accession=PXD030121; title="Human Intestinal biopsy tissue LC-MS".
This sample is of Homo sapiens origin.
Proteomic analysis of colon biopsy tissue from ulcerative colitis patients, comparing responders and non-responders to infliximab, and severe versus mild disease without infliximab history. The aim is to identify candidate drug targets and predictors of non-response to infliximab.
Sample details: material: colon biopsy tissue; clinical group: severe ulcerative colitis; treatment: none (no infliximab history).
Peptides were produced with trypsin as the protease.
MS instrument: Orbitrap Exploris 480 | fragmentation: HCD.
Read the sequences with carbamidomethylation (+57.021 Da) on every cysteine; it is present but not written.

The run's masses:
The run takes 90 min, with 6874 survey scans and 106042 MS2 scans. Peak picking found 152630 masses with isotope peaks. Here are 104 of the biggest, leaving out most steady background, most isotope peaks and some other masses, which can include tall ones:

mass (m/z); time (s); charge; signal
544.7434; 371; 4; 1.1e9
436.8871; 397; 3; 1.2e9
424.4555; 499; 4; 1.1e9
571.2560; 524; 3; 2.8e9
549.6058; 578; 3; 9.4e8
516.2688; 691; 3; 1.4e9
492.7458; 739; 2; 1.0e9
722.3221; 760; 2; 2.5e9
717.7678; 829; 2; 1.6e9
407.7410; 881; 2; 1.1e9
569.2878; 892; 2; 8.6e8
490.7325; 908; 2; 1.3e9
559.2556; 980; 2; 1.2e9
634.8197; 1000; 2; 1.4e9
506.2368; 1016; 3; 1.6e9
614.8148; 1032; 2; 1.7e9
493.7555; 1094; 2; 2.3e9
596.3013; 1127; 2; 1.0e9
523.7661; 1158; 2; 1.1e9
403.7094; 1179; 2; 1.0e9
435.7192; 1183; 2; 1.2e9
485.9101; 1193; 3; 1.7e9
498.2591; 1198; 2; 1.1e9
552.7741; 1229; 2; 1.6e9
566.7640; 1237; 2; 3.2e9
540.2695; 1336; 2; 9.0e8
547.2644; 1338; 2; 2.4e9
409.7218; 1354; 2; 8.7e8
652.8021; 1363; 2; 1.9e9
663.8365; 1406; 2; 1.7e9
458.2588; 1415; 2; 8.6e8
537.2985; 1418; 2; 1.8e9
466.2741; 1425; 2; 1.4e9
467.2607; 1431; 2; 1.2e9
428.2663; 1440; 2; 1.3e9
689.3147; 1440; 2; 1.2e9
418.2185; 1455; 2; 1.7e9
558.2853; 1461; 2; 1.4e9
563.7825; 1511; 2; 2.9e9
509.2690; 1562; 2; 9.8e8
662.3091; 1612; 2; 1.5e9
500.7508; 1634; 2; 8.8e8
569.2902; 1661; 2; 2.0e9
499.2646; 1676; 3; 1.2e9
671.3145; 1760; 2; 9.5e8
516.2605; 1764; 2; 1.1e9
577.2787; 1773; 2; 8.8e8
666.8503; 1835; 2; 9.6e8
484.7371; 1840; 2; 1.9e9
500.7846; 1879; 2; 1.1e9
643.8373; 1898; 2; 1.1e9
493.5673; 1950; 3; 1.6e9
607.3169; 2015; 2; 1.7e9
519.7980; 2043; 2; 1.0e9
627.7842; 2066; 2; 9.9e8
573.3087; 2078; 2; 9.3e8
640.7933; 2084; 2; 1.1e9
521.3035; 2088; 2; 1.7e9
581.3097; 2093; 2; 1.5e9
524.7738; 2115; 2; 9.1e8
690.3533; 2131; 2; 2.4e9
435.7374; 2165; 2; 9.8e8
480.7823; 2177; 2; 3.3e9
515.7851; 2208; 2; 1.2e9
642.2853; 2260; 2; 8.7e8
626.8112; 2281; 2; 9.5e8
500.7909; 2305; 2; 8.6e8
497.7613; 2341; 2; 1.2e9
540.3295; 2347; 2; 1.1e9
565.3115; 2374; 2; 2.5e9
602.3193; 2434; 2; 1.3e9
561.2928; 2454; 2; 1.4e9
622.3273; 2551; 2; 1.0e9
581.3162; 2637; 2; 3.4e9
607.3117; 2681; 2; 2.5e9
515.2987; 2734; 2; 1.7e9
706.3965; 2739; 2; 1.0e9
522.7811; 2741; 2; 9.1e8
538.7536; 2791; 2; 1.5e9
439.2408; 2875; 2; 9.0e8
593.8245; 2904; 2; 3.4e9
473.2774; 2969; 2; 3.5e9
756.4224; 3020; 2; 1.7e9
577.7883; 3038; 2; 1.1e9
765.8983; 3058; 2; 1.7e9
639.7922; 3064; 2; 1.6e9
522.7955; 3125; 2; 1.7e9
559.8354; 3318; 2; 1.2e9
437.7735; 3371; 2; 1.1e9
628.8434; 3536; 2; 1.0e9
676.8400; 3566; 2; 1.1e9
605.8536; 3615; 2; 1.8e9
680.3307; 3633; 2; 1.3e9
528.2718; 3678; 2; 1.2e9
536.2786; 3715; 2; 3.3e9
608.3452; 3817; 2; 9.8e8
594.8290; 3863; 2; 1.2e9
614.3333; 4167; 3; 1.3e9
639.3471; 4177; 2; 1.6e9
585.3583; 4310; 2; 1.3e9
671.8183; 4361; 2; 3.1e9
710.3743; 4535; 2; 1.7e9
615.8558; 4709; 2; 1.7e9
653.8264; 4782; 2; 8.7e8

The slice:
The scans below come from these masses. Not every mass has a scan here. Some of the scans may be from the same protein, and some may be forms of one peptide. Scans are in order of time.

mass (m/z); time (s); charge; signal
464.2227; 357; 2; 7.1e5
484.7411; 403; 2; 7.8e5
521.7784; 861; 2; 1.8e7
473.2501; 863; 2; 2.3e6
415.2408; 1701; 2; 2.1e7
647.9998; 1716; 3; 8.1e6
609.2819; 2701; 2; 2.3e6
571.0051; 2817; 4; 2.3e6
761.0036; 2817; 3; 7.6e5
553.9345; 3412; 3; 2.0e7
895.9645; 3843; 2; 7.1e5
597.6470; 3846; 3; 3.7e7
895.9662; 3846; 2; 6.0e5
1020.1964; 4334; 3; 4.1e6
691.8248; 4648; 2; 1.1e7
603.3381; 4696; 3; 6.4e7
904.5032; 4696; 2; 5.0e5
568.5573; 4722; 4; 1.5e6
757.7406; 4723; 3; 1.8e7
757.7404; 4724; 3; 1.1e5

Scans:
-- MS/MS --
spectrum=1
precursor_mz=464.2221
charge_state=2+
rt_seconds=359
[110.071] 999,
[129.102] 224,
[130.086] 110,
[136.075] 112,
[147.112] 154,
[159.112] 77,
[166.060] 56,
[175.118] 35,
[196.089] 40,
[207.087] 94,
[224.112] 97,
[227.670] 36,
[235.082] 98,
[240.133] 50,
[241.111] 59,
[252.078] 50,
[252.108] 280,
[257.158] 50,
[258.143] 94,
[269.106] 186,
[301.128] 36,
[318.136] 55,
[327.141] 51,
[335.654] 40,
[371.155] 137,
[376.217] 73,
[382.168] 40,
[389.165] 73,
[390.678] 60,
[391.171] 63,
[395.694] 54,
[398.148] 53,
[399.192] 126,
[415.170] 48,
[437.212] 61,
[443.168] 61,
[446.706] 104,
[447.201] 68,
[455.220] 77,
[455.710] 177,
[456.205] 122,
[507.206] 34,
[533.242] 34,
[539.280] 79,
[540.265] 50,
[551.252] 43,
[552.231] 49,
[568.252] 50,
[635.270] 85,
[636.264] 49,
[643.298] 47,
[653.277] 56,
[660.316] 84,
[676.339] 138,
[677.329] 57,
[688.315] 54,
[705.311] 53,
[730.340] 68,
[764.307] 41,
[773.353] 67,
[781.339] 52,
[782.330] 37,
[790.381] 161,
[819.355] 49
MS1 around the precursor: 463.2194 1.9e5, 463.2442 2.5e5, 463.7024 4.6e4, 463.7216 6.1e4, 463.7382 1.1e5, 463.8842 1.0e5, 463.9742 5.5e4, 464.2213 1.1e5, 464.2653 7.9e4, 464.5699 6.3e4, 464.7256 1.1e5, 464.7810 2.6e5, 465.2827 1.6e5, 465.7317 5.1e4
Matched peaks: 147.112 y1, 376.217 y3, 539.280 y4, 676.339 y5, 790.381 y6, 395.694 y6++, 252.108 b2, 389.165 b3, 552.231 b4, 653.277 b5, 327.141 b5++, 781.339 b6, 391.171 b6++, 129.102 y1-H2O, 130.086 y1-NH3, 257.158 y2-H2O, 258.143 y2-NH3, 773.353 y6-NH3, 235.082 b2-NH3, 371.155 b3-H2O, 635.270 b5-H2O, 318.136 b5-H2O++, 764.307 b6-NH3, 382.168 b6-H2O++, 224.112 a2, 455.220 precursor-H2O++, 455.710 precursor-NH3++, 301.128 int HY, 415.170 int NHY, 110.071 Imm-H, 136.075 Imm-Y
First choice: HNHYTQK
Confidence in the match: almost certain
From: Immunoglobulin gamma-1 heavy chain (P0DOX5) (or a close relative)

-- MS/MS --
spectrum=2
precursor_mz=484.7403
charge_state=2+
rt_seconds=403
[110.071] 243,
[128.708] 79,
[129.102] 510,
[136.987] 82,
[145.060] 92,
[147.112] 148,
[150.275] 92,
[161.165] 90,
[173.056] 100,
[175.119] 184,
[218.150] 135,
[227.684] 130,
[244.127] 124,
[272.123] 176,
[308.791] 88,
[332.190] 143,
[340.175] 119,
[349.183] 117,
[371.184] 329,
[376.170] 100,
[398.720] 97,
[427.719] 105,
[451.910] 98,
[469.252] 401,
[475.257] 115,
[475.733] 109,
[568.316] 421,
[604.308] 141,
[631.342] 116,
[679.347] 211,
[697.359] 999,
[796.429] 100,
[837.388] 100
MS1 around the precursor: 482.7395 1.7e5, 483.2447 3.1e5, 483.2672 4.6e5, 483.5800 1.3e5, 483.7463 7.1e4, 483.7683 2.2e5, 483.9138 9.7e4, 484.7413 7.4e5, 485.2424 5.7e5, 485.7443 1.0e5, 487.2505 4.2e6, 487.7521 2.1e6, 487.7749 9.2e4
Matched peaks: 147.112 y1, 218.150 y2, 332.190 y3, 469.252 y4, 568.316 y5, 697.359 y6, 349.183 y6++, 796.429 y7, 398.720 y7++, 173.056 b2, 272.123 b3, 376.170 b7++, 129.102 y1-H2O, 679.347 y6-H2O, 340.175 y6-H2O++, 145.060 a2, 244.127 a3, 475.733 precursor-H2O++, 110.071 Imm-H
First choice: DGVEVHNAK
Confidence in the match: almost certain
From: Immunoglobulin gamma-1 heavy chain (P0DOX5) (or a close relative)

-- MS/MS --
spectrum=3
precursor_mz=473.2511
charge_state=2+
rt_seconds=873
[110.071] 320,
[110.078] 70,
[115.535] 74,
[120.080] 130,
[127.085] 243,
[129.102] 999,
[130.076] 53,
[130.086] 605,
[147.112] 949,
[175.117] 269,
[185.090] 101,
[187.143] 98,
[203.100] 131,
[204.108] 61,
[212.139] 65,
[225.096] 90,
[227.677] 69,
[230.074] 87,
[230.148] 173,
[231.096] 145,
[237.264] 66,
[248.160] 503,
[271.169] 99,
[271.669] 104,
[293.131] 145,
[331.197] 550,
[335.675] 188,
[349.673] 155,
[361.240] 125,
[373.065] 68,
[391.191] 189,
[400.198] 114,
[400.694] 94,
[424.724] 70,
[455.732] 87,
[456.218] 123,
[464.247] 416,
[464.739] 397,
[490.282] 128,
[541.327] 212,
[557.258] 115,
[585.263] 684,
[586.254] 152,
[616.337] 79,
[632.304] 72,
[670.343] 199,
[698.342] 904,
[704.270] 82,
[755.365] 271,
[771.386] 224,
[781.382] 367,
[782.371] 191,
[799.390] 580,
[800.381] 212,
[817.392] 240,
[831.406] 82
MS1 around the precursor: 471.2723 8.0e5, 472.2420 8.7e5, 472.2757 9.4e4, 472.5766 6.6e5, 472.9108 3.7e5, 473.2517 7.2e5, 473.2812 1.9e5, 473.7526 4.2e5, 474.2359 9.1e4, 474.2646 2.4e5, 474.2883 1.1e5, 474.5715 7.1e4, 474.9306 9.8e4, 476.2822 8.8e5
Matched peaks: 147.112 y1, 248.160 y2, 361.240 y3, 490.282 y4, 424.724 y7++, 185.090 b2, 456.218 b4, 585.263 b5, 293.131 b5++, 698.342 b6, 349.673 b6++, 799.390 b7, 400.198 b7++, 129.102 y1-H2O, 130.086 y1-NH3, 230.148 y2-H2O, 831.406 y7-NH3, 781.382 b7-H2O, 782.371 b7-NH3, 391.191 b7-H2O++, 670.343 a6, 464.247 precursor-H2O++, 464.739 precursor-NH3++
First choice: PSRDELTK
Confidence in the match: almost certain
From: Immunoglobulin gamma-1 heavy chain (P0DOX5) (or a close relative)

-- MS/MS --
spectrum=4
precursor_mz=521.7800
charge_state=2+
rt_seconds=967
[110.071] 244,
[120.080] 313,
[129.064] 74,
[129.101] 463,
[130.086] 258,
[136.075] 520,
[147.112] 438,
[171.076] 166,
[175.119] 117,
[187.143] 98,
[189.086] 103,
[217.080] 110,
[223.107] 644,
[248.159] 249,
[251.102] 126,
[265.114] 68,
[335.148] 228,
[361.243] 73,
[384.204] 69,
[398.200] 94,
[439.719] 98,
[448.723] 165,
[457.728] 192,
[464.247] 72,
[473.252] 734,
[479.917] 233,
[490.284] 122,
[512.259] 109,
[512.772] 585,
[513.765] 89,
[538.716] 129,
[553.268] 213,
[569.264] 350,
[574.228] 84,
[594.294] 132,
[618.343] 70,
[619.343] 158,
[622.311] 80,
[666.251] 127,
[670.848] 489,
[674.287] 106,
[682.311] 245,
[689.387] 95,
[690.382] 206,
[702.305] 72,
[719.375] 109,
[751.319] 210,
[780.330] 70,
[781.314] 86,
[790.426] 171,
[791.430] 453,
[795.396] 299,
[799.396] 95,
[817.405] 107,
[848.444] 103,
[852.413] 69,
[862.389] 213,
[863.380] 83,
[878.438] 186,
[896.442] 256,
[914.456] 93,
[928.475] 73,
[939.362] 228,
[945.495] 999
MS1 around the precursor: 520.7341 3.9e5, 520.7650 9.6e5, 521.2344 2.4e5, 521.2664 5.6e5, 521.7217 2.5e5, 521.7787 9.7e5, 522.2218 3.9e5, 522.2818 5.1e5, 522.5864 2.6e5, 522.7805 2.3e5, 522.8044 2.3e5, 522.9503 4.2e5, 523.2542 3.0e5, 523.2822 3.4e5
Compared with scan 3, the neutral mass is about 97.06 Da heavier. Recurring here: that scan's y1, y2, y3 and y4. Shifted by that mass, divided by the ion's charge: that scan's b4 to 553.268 (b5 here), b5 to 682.311 (b6 here), b6 to 795.396 (b7 here), b6++ to 398.200 (b7++ here), b7 to 896.442 (b8 here).
Matched peaks: 147.112 y1, 248.159 y2, 361.243 y3, 490.284 y4, 848.444 y7, 945.495 y8, 473.252 y8++, 553.268 b5, 682.311 b6, 795.396 b7, 398.200 b7++, 896.442 b8, 448.723 b8++, 129.101 y1-H2O, 130.086 y1-NH3, 928.475 y8-NH3, 464.247 y8-H2O++, 878.438 b8-H2O, 439.719 b8-H2O++, 512.772 precursor-H2O++
First choice: PPSRDELTK
Confidence in the match: almost certain
From: Immunoglobulin gamma-1 heavy chain (P0DOX5) (or a close relative)

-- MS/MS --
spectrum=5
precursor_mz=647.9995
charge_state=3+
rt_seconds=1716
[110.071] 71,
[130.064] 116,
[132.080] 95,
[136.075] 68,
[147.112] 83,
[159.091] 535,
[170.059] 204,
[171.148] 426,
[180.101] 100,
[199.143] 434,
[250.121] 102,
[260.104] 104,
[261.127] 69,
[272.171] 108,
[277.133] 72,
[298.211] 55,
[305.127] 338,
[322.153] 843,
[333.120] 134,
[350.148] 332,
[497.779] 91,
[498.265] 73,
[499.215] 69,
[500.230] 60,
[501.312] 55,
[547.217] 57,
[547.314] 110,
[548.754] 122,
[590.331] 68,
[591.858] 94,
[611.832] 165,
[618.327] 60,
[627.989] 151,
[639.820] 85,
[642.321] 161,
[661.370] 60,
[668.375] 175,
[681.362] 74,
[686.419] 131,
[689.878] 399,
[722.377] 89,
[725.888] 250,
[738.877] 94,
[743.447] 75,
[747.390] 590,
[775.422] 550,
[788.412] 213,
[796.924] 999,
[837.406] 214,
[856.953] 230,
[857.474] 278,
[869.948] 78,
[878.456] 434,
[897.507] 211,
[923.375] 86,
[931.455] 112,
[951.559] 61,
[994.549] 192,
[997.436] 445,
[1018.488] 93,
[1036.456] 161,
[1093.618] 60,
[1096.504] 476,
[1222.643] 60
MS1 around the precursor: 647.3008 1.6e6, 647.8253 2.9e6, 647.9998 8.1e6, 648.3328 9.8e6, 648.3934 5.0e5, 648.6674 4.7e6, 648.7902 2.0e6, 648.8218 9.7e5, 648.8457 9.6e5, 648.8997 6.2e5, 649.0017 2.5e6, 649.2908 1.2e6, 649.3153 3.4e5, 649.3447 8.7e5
Matched peaks: 272.171 y2, 501.312 y4, 743.447 y6, 994.549 y8, 497.779 y8++, 1093.618 y9, 547.314 y9++, 611.832 y10++, 661.370 y11++, 689.878 y12++, 747.390 y13++, 796.924 y14++, 878.456 y15++, 350.148 b2, 681.362 y12-NH3++, 738.877 y13-NH3++, 788.412 y14-NH3++, 869.948 y15-NH3++, 322.153 a2, 642.321 precursor-NH3+++, 110.071 Imm-H, 136.075 Imm-Y, 159.091 Imm-W
First choice: WYVDGVEVHNAK[Carbamyl]TKPR
Confidence in the match: more likely than not
From: Immunoglobulin gamma-1 heavy chain (P0DOX5) (or a close relative), if the peptide is right

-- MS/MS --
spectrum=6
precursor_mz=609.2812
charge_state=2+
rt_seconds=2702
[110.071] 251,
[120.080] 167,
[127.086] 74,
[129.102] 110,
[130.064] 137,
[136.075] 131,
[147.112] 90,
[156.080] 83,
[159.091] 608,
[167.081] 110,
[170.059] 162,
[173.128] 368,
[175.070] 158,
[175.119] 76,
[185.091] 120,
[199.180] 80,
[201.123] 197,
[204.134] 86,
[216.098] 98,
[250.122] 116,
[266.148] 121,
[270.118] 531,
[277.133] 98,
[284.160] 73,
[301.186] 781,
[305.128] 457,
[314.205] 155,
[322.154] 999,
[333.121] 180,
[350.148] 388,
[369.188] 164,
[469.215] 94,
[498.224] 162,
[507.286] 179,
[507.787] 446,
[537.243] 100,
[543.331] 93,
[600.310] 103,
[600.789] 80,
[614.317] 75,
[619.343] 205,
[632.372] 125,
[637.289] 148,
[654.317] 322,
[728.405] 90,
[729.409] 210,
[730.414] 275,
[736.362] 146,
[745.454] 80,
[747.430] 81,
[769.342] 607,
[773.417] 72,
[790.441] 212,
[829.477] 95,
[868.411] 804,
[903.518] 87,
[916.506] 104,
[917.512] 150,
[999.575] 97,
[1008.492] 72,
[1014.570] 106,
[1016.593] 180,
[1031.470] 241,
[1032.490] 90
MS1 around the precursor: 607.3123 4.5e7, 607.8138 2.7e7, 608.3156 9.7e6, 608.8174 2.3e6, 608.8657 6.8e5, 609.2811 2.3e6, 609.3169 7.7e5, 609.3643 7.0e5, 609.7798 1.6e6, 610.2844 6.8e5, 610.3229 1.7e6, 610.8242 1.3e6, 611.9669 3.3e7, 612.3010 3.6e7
Matched peaks: 270.118 y2, 369.188 y3, 498.224 y4, 654.317 y6, 769.342 y7, 868.411 y8, 1031.470 y9, 350.148 b2, 637.289 y6-NH3, 322.154 a2, 110.071 Imm-H, 136.075 Imm-Y, 159.091 Imm-W
First choice: WYVDGVEVHN
Confidence in the match: almost certain
From: Immunoglobulin gamma-1 heavy chain (P0DOX5) (or a close relative)

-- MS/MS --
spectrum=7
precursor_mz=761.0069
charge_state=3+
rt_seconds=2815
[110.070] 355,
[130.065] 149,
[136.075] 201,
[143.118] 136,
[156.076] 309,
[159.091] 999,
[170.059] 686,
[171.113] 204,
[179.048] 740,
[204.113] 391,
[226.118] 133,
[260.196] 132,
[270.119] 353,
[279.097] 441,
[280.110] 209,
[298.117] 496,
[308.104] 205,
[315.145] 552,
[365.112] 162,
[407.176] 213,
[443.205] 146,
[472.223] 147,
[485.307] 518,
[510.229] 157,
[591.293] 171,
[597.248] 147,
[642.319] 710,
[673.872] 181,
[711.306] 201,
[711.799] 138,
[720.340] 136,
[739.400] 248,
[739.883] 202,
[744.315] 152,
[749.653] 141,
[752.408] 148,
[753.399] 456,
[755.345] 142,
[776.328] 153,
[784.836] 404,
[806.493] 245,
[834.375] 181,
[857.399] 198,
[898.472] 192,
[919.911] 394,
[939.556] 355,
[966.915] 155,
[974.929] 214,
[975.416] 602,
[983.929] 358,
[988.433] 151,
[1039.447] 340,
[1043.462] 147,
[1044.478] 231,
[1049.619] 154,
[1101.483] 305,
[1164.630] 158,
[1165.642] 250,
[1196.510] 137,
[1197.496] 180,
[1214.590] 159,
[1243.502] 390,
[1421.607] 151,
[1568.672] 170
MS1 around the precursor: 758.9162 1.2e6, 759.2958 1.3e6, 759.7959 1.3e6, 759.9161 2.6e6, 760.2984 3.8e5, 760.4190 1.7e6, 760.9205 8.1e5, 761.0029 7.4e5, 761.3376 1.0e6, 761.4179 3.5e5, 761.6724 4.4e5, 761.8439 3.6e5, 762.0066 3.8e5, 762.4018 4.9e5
Matched peaks: 156.076 y1, 270.119 y2, 407.176 y3, 591.293 y5, 720.340 y6, 857.399 y7, 988.433 y8, 1421.607 y12, 711.306 y12++, 1568.672 y13, 784.836 y13++, 834.375 y14++, 919.911 y16++, 983.929 y17++, 315.145 b2, 443.205 b3, 776.328 y13-NH3++, 974.929 y17-H2O++, 975.416 y17-NH3++, 1039.447 y18-NH3++, 298.117 b2-NH3, 597.248 b5-NH3, 755.345 precursor-NH3+++, 110.070 Imm-H, 159.091 Imm-W
First choice: WQQGNVFSCSVMHEALHNH
Confidence in the match: almost certain
From: Immunoglobulin gamma-1 heavy chain (P0DOX5) (or a close relative)

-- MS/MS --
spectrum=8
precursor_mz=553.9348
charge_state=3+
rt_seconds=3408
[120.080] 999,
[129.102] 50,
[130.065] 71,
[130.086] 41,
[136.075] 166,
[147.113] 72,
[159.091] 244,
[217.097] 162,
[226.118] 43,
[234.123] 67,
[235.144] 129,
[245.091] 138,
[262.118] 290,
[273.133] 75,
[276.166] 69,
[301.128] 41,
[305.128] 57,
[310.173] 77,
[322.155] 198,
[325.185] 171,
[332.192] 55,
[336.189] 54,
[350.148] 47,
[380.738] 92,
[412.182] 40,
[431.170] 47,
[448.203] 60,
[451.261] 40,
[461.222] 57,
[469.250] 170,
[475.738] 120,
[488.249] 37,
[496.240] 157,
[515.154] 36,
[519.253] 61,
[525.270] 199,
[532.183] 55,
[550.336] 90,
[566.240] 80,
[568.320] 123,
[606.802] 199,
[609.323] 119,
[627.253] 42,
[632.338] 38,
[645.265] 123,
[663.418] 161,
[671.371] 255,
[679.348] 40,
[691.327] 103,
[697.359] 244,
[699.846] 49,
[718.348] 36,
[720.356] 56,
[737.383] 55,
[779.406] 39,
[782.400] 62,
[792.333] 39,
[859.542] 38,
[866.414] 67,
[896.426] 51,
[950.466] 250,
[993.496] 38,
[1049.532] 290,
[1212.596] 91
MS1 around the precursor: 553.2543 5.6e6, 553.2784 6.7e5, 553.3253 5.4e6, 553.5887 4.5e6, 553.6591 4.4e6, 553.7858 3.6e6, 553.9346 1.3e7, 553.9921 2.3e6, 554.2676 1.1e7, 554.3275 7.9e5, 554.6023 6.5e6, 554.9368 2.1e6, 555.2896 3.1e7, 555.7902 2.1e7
Relative to scan 2, the neutral mass is about 691.32 Da heavier. Shared peaks include scan 2's y1, y3, y4, y5 and y6.
Matched peaks: 147.113 y1, 332.192 y3, 469.250 y4, 568.320 y5, 697.359 y6, 950.466 y9, 475.738 y9++, 1049.532 y10, 525.270 y10++, 1212.596 y11, 606.802 y11++, 699.846 y12++, 262.118 b2, 129.102 y1-H2O, 130.086 y1-NH3, 679.348 y6-H2O, 779.406 y7-NH3, 691.327 y12-NH3++, 245.091 b2-NH3, 431.170 b3-NH3, 234.123 a2, 273.133 int NW-CO, 301.128 int NW, 322.155 int WY-CO, 350.148 int WY, 120.080 Imm-F, 136.075 Imm-Y, 159.091 Imm-W
First choice: FNWYVD[Dehydrated]GVEVHNAK
Confidence in the match: highly likely
From: Immunoglobulin gamma-1 heavy chain (P0DOX5) (or a close relative)

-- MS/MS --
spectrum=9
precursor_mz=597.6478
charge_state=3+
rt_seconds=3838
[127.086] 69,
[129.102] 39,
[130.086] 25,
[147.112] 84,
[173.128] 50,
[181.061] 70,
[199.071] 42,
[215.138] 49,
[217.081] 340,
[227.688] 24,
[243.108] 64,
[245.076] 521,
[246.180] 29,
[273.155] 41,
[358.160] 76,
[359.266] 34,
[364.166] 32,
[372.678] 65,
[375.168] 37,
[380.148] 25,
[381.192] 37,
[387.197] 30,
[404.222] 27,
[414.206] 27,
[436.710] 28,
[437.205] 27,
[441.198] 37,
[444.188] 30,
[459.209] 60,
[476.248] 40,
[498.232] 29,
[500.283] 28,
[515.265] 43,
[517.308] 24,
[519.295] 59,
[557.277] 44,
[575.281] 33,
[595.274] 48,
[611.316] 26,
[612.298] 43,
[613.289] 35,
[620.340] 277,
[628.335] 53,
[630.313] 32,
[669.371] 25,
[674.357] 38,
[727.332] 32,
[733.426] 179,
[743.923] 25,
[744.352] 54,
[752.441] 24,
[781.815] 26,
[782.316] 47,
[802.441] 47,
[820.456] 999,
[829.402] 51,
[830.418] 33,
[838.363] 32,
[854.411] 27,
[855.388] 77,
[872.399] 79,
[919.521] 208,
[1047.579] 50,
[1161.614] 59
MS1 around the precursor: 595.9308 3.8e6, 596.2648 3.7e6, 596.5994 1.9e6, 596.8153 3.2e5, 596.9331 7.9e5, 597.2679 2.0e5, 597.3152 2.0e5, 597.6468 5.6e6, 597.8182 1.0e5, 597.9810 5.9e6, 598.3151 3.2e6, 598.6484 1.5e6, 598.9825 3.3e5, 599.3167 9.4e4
Matched peaks: 147.112 y1, 246.180 y2, 359.266 y3, 519.295 y4, 620.340 y5, 733.426 y6, 820.456 y7, 919.521 y8, 1047.579 y9, 1161.614 y10, 245.076 b2, 358.160 b3, 459.209 b4, 630.313 b5, 744.352 b6, 372.678 b6++, 872.399 b7, 436.710 b7++, 129.102 y1-H2O, 130.086 y1-NH3, 802.441 y7-H2O, 441.198 b4-H2O, 612.298 b5-H2O, 613.289 b5-NH3, 727.332 b6-NH3, 364.166 b6-NH3++, 854.411 b7-H2O, 855.388 b7-NH3, 217.081 a2, 215.138 int LT, 243.108 int NQ, 273.155 int TK[Carbamyl], 375.168 int LTC, 387.197 int TK[Carbamyl]N, 414.206 int K[Carbamyl]NQ, 500.283 int LTK[Carbamyl]N
First choice: DELTK[Carbamyl]NQVSLTCLVK
Confidence in the match: highly likely
From: Immunoglobulin gamma-1 heavy chain (P0DOX5) (or a close relative)

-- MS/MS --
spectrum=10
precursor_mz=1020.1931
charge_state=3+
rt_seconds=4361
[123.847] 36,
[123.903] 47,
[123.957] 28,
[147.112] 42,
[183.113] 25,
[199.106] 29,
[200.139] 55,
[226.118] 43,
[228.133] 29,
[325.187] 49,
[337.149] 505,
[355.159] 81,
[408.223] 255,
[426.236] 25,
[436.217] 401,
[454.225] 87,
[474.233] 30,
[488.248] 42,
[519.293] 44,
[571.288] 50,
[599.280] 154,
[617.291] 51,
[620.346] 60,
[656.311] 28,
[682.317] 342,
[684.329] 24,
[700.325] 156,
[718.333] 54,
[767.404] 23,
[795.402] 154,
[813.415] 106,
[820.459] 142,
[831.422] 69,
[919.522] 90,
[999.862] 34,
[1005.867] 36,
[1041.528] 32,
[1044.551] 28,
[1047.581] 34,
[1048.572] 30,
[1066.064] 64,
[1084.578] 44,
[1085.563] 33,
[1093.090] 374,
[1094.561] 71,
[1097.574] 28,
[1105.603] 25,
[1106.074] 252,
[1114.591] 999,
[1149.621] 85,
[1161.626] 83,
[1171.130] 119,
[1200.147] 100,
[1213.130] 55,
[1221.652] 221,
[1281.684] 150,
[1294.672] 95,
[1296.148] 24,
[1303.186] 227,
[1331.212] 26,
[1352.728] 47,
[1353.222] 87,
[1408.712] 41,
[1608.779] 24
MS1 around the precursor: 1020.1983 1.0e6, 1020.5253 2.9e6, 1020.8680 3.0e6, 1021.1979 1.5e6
Relative to scan 9, the neutral mass is about 1267.64 Da heavier. Recurring here: scan 9's y1, y4, y5, y7, y8, y9 and y10.
Matched peaks: 147.112 y1, 519.293 y4, 620.346 y5, 820.459 y7, 919.522 y8, 1047.581 y9, 1161.626 y10, 1066.064 y18++, 1114.591 y19++, 1171.130 y20++, 1221.652 y21++, 1303.186 y22++, 1352.728 y23++, 355.159 b3, 454.225 b4, 617.291 b5, 718.333 b6, 831.422 b7, 813.415 b14++, 1106.074 y19-NH3++, 1213.130 y21-NH3++, 1294.672 y22-NH3++, 337.149 b3-H2O, 436.217 b4-H2O, 599.280 b5-H2O, 700.325 b6-H2O, 1094.561 b10-H2O, 1608.779 b14-NH3, 199.106 a2, 426.236 a4, 200.139 int QV-CO, 226.118 int PQ, 228.133 int QV, 325.187 int PQV, 488.248 int PQVY, 682.317 int PPSRDE, 1353.222 y23++ 13C
First choice: EPQVYTLPPSRDELTK[Carbamyl]NQVSLTCLVK
Confidence in the match: more likely than not
From: Immunoglobulin gamma-1 heavy chain (P0DOX5) (or a close relative), if the peptide is right

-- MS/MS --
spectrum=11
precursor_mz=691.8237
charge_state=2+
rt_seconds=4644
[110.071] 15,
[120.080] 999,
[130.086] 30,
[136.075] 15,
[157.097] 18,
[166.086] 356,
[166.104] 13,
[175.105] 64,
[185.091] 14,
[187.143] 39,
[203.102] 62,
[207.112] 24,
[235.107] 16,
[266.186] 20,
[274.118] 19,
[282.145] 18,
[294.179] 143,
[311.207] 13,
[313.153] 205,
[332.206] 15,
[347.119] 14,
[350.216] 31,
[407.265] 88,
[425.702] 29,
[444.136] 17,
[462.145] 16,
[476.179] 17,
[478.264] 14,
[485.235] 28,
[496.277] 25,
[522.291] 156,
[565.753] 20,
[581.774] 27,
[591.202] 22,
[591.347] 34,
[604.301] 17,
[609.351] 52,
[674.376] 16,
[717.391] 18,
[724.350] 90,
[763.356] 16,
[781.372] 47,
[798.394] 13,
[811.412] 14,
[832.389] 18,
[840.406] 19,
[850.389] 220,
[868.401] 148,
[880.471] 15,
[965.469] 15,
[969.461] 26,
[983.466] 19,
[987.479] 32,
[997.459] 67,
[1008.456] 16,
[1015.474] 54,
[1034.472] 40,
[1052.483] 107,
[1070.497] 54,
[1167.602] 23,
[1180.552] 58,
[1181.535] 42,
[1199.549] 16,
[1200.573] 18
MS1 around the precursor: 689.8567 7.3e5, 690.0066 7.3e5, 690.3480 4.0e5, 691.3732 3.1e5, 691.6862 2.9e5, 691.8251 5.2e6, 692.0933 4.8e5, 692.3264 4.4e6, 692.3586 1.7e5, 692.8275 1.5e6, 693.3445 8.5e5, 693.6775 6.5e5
Matched peaks: 166.086 y1, 313.153 y2, 1180.552 y11, 203.102 b2, 496.277 b5, 811.412 b8, 983.466 b10, 1070.497 b11, 185.091 b2-H2O, 282.145 b3-H2O, 478.264 b5-H2O, 591.347 b6-H2O, 1052.483 b11-H2O, 1199.549 b12-H2O, 175.105 a2, 207.112 int SF-CO, 235.107 int SF, 294.179 int PPV, 347.119 int SDGS, 407.265 int PPVL, 522.291 int PPVLD, 120.080 Imm-F
First choice: TTPPVLDSDGSFF
Confidence in the match: almost certain
From: Immunoglobulin gamma-1 heavy chain (P0DOX5) (or a close relative)

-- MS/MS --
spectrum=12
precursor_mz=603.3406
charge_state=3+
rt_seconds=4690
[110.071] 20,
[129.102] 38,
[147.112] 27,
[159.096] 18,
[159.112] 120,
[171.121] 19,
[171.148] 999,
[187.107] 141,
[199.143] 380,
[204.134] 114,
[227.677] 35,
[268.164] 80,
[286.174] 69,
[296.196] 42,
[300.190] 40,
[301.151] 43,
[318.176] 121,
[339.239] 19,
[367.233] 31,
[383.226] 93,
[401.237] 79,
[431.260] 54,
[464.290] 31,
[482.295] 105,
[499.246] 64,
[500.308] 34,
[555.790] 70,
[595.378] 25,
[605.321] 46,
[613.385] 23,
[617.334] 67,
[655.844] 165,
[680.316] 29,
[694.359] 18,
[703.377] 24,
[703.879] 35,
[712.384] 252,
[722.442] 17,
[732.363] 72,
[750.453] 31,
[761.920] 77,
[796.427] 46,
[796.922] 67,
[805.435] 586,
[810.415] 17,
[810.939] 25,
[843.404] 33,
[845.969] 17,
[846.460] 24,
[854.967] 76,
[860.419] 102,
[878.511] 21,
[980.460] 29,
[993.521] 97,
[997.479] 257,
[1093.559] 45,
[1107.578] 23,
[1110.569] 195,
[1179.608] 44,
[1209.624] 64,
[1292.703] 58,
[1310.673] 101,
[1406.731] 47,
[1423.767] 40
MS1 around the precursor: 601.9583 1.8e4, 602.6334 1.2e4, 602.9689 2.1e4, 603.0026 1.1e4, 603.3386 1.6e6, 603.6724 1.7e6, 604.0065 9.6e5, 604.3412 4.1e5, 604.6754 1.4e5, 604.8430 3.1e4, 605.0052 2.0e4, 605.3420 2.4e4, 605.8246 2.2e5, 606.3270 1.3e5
Matched peaks: 147.112 y1, 204.134 y2, 318.176 y3, 431.260 y4, 617.334 y5, 732.363 y6, 860.419 y7, 997.479 y8, 499.246 y8++, 1110.569 y9, 555.790 y9++, 1209.624 y10, 605.321 y10++, 1310.673 y11, 655.844 y11++, 1423.767 y12, 712.384 y12++, 761.920 y13++, 805.435 y14++, 854.967 y15++, 199.143 b2, 286.174 b3, 129.102 y1-H2O, 187.107 y2-NH3, 301.151 y3-NH3, 843.404 y7-NH3, 980.460 y8-NH3, 1406.731 y12-NH3, 703.377 y12-H2O++, 703.879 y12-NH3++, 796.427 y14-H2O++, 796.922 y14-NH3++, 845.969 y15-H2O++, 846.460 y15-NH3++, 268.164 b3-H2O, 367.233 b4-H2O, 171.148 a2, 300.190 int SVL, 401.237 int SVLT, 110.071 Imm-H
First choice: VVSVLTVLHQDWLNGK
Confidence in the match: almost certain
From: Immunoglobulin gamma-1 heavy chain (P0DOX5) (or a close relative)

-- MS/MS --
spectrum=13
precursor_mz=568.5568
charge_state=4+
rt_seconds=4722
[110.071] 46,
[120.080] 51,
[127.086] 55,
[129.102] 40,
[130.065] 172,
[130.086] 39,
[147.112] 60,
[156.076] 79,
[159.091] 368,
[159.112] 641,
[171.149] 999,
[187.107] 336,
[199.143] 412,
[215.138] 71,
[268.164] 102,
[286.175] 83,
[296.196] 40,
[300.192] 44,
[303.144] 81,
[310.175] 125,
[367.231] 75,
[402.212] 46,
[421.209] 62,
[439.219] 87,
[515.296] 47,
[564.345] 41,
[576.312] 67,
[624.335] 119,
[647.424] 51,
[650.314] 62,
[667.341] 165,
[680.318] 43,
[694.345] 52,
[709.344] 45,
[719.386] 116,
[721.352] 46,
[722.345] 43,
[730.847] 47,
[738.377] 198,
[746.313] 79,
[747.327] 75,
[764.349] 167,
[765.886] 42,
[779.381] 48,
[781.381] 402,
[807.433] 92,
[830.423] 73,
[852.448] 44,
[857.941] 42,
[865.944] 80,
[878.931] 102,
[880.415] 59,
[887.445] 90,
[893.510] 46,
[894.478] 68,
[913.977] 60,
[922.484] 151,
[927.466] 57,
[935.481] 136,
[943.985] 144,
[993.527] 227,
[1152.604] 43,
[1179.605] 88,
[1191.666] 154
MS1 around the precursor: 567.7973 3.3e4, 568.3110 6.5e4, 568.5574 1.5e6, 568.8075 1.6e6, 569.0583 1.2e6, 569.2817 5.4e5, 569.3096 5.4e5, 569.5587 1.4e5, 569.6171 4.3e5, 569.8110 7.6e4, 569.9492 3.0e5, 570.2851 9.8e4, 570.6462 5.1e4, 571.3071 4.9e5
Compared with scan 12, the neutral mass is about 463.20 Da heavier. Recurring here: scan 12's b2, b3 and y1. Shifted by that mass, divided by the ion's charge: scan 12's y2 to 667.341 (y5 here), y3 to 781.381 (y6 here), y8++ to 730.847 (y11++ here), y11++ to 887.445 (y14++ here), y12++ to 943.985 (y15++ here).
Matched peaks: 147.112 y1, 310.175 y2, 439.219 y3, 667.341 y5, 781.381 y6, 730.847 y11++, 887.445 y14++, 943.985 y15++, 993.527 y16++, 199.143 b2, 286.175 b3, 1191.666 b11, 129.102 y1-H2O, 130.086 y1-NH3, 421.209 y3-H2O, 650.314 y5-NH3, 764.349 y6-NH3, 878.931 y14-NH3++, 935.481 y15-NH3++, 268.164 b3-H2O, 367.231 b4-H2O, 171.149 a2, 159.112 int VS-CO, 187.107 int VS, 215.138 int LT, 300.192 int SVL, 110.071 Imm-H, 159.091 Imm-W
First choice: VVSVLTVLHQDWLNGK[Carbamyl]EYK
Confidence in the match: highly likely
From: Immunoglobulin gamma-1 heavy chain (P0DOX5) (or a close relative)

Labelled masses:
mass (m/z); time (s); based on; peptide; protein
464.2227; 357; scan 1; HNHYTQK; Immunoglobulin gamma-1 heavy chain (P0DOX5) (or a close relative)
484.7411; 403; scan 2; DGVEVHNAK; Immunoglobulin gamma-1 heavy chain (P0DOX5) (or a close relative)
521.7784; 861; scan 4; PPSRDELTK; Immunoglobulin gamma-1 heavy chain (P0DOX5) (or a close relative)
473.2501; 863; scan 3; PSRDELTK; Immunoglobulin gamma-1 heavy chain (P0DOX5) (or a close relative)
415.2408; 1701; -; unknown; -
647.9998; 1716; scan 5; WYVDGVEVHNAK[Carbamyl]TKPR (uncertain); Immunoglobulin gamma-1 heavy chain (P0DOX5) (or a close relative), if the peptide is right
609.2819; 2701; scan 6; WYVDGVEVHN; Immunoglobulin gamma-1 heavy chain (P0DOX5) (or a close relative)
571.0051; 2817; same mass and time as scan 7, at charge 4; WQQGNVFSCSVMHEALHNH; Immunoglobulin gamma-1 heavy chain (P0DOX5) (or a close relative)
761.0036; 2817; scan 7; WQQGNVFSCSVMHEALHNH; Immunoglobulin gamma-1 heavy chain (P0DOX5) (or a close relative)
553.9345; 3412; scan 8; FNWYVD[Dehydrated]GVEVHNAK; Immunoglobulin gamma-1 heavy chain (P0DOX5) (or a close relative)
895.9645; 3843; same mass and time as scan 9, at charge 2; DELTK[Carbamyl]NQVSLTCLVK; Immunoglobulin gamma-1 heavy chain (P0DOX5) (or a close relative)
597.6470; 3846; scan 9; DELTK[Carbamyl]NQVSLTCLVK; Immunoglobulin gamma-1 heavy chain (P0DOX5) (or a close relative)
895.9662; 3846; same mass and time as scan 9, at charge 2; DELTK[Carbamyl]NQVSLTCLVK; Immunoglobulin gamma-1 heavy chain (P0DOX5) (or a close relative)
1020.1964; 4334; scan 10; EPQVYTLPPSRDELTK[Carbamyl]NQVSLTCLVK (uncertain); Immunoglobulin gamma-1 heavy chain (P0DOX5) (or a close relative), if the peptide is right
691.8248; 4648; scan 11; TTPPVLDSDGSFF; Immunoglobulin gamma-1 heavy chain (P0DOX5) (or a close relative)
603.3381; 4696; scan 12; VVSVLTVLHQDWLNGK; Immunoglobulin gamma-1 heavy chain (P0DOX5) (or a close relative)
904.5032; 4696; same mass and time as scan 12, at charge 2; VVSVLTVLHQDWLNGK; Immunoglobulin gamma-1 heavy chain (P0DOX5) (or a close relative)
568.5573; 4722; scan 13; VVSVLTVLHQDWLNGK[Carbamyl]EYK; Immunoglobulin gamma-1 heavy chain (P0DOX5) (or a close relative)
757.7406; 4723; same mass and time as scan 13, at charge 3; VVSVLTVLHQDWLNGK[Carbamyl]EYK; Immunoglobulin gamma-1 heavy chain (P0DOX5) (or a close relative)
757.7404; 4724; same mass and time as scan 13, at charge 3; VVSVLTVLHQDWLNGK[Carbamyl]EYK; Immunoglobulin gamma-1 heavy chain (P0DOX5) (or a close relative)

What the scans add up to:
- Scans 1, 2, 3, 4, 6, 7, 8, 9, 11, 12 and 13: 11 peptides of Immunoglobulin gamma-1 heavy chain (P0DOX5). These scans cover residues 277-290, 304-322, 354-372, 395-407 and 419-441 of its 449 residues. Each could also come from a close relative. Scans 5 and 10 may belong here too.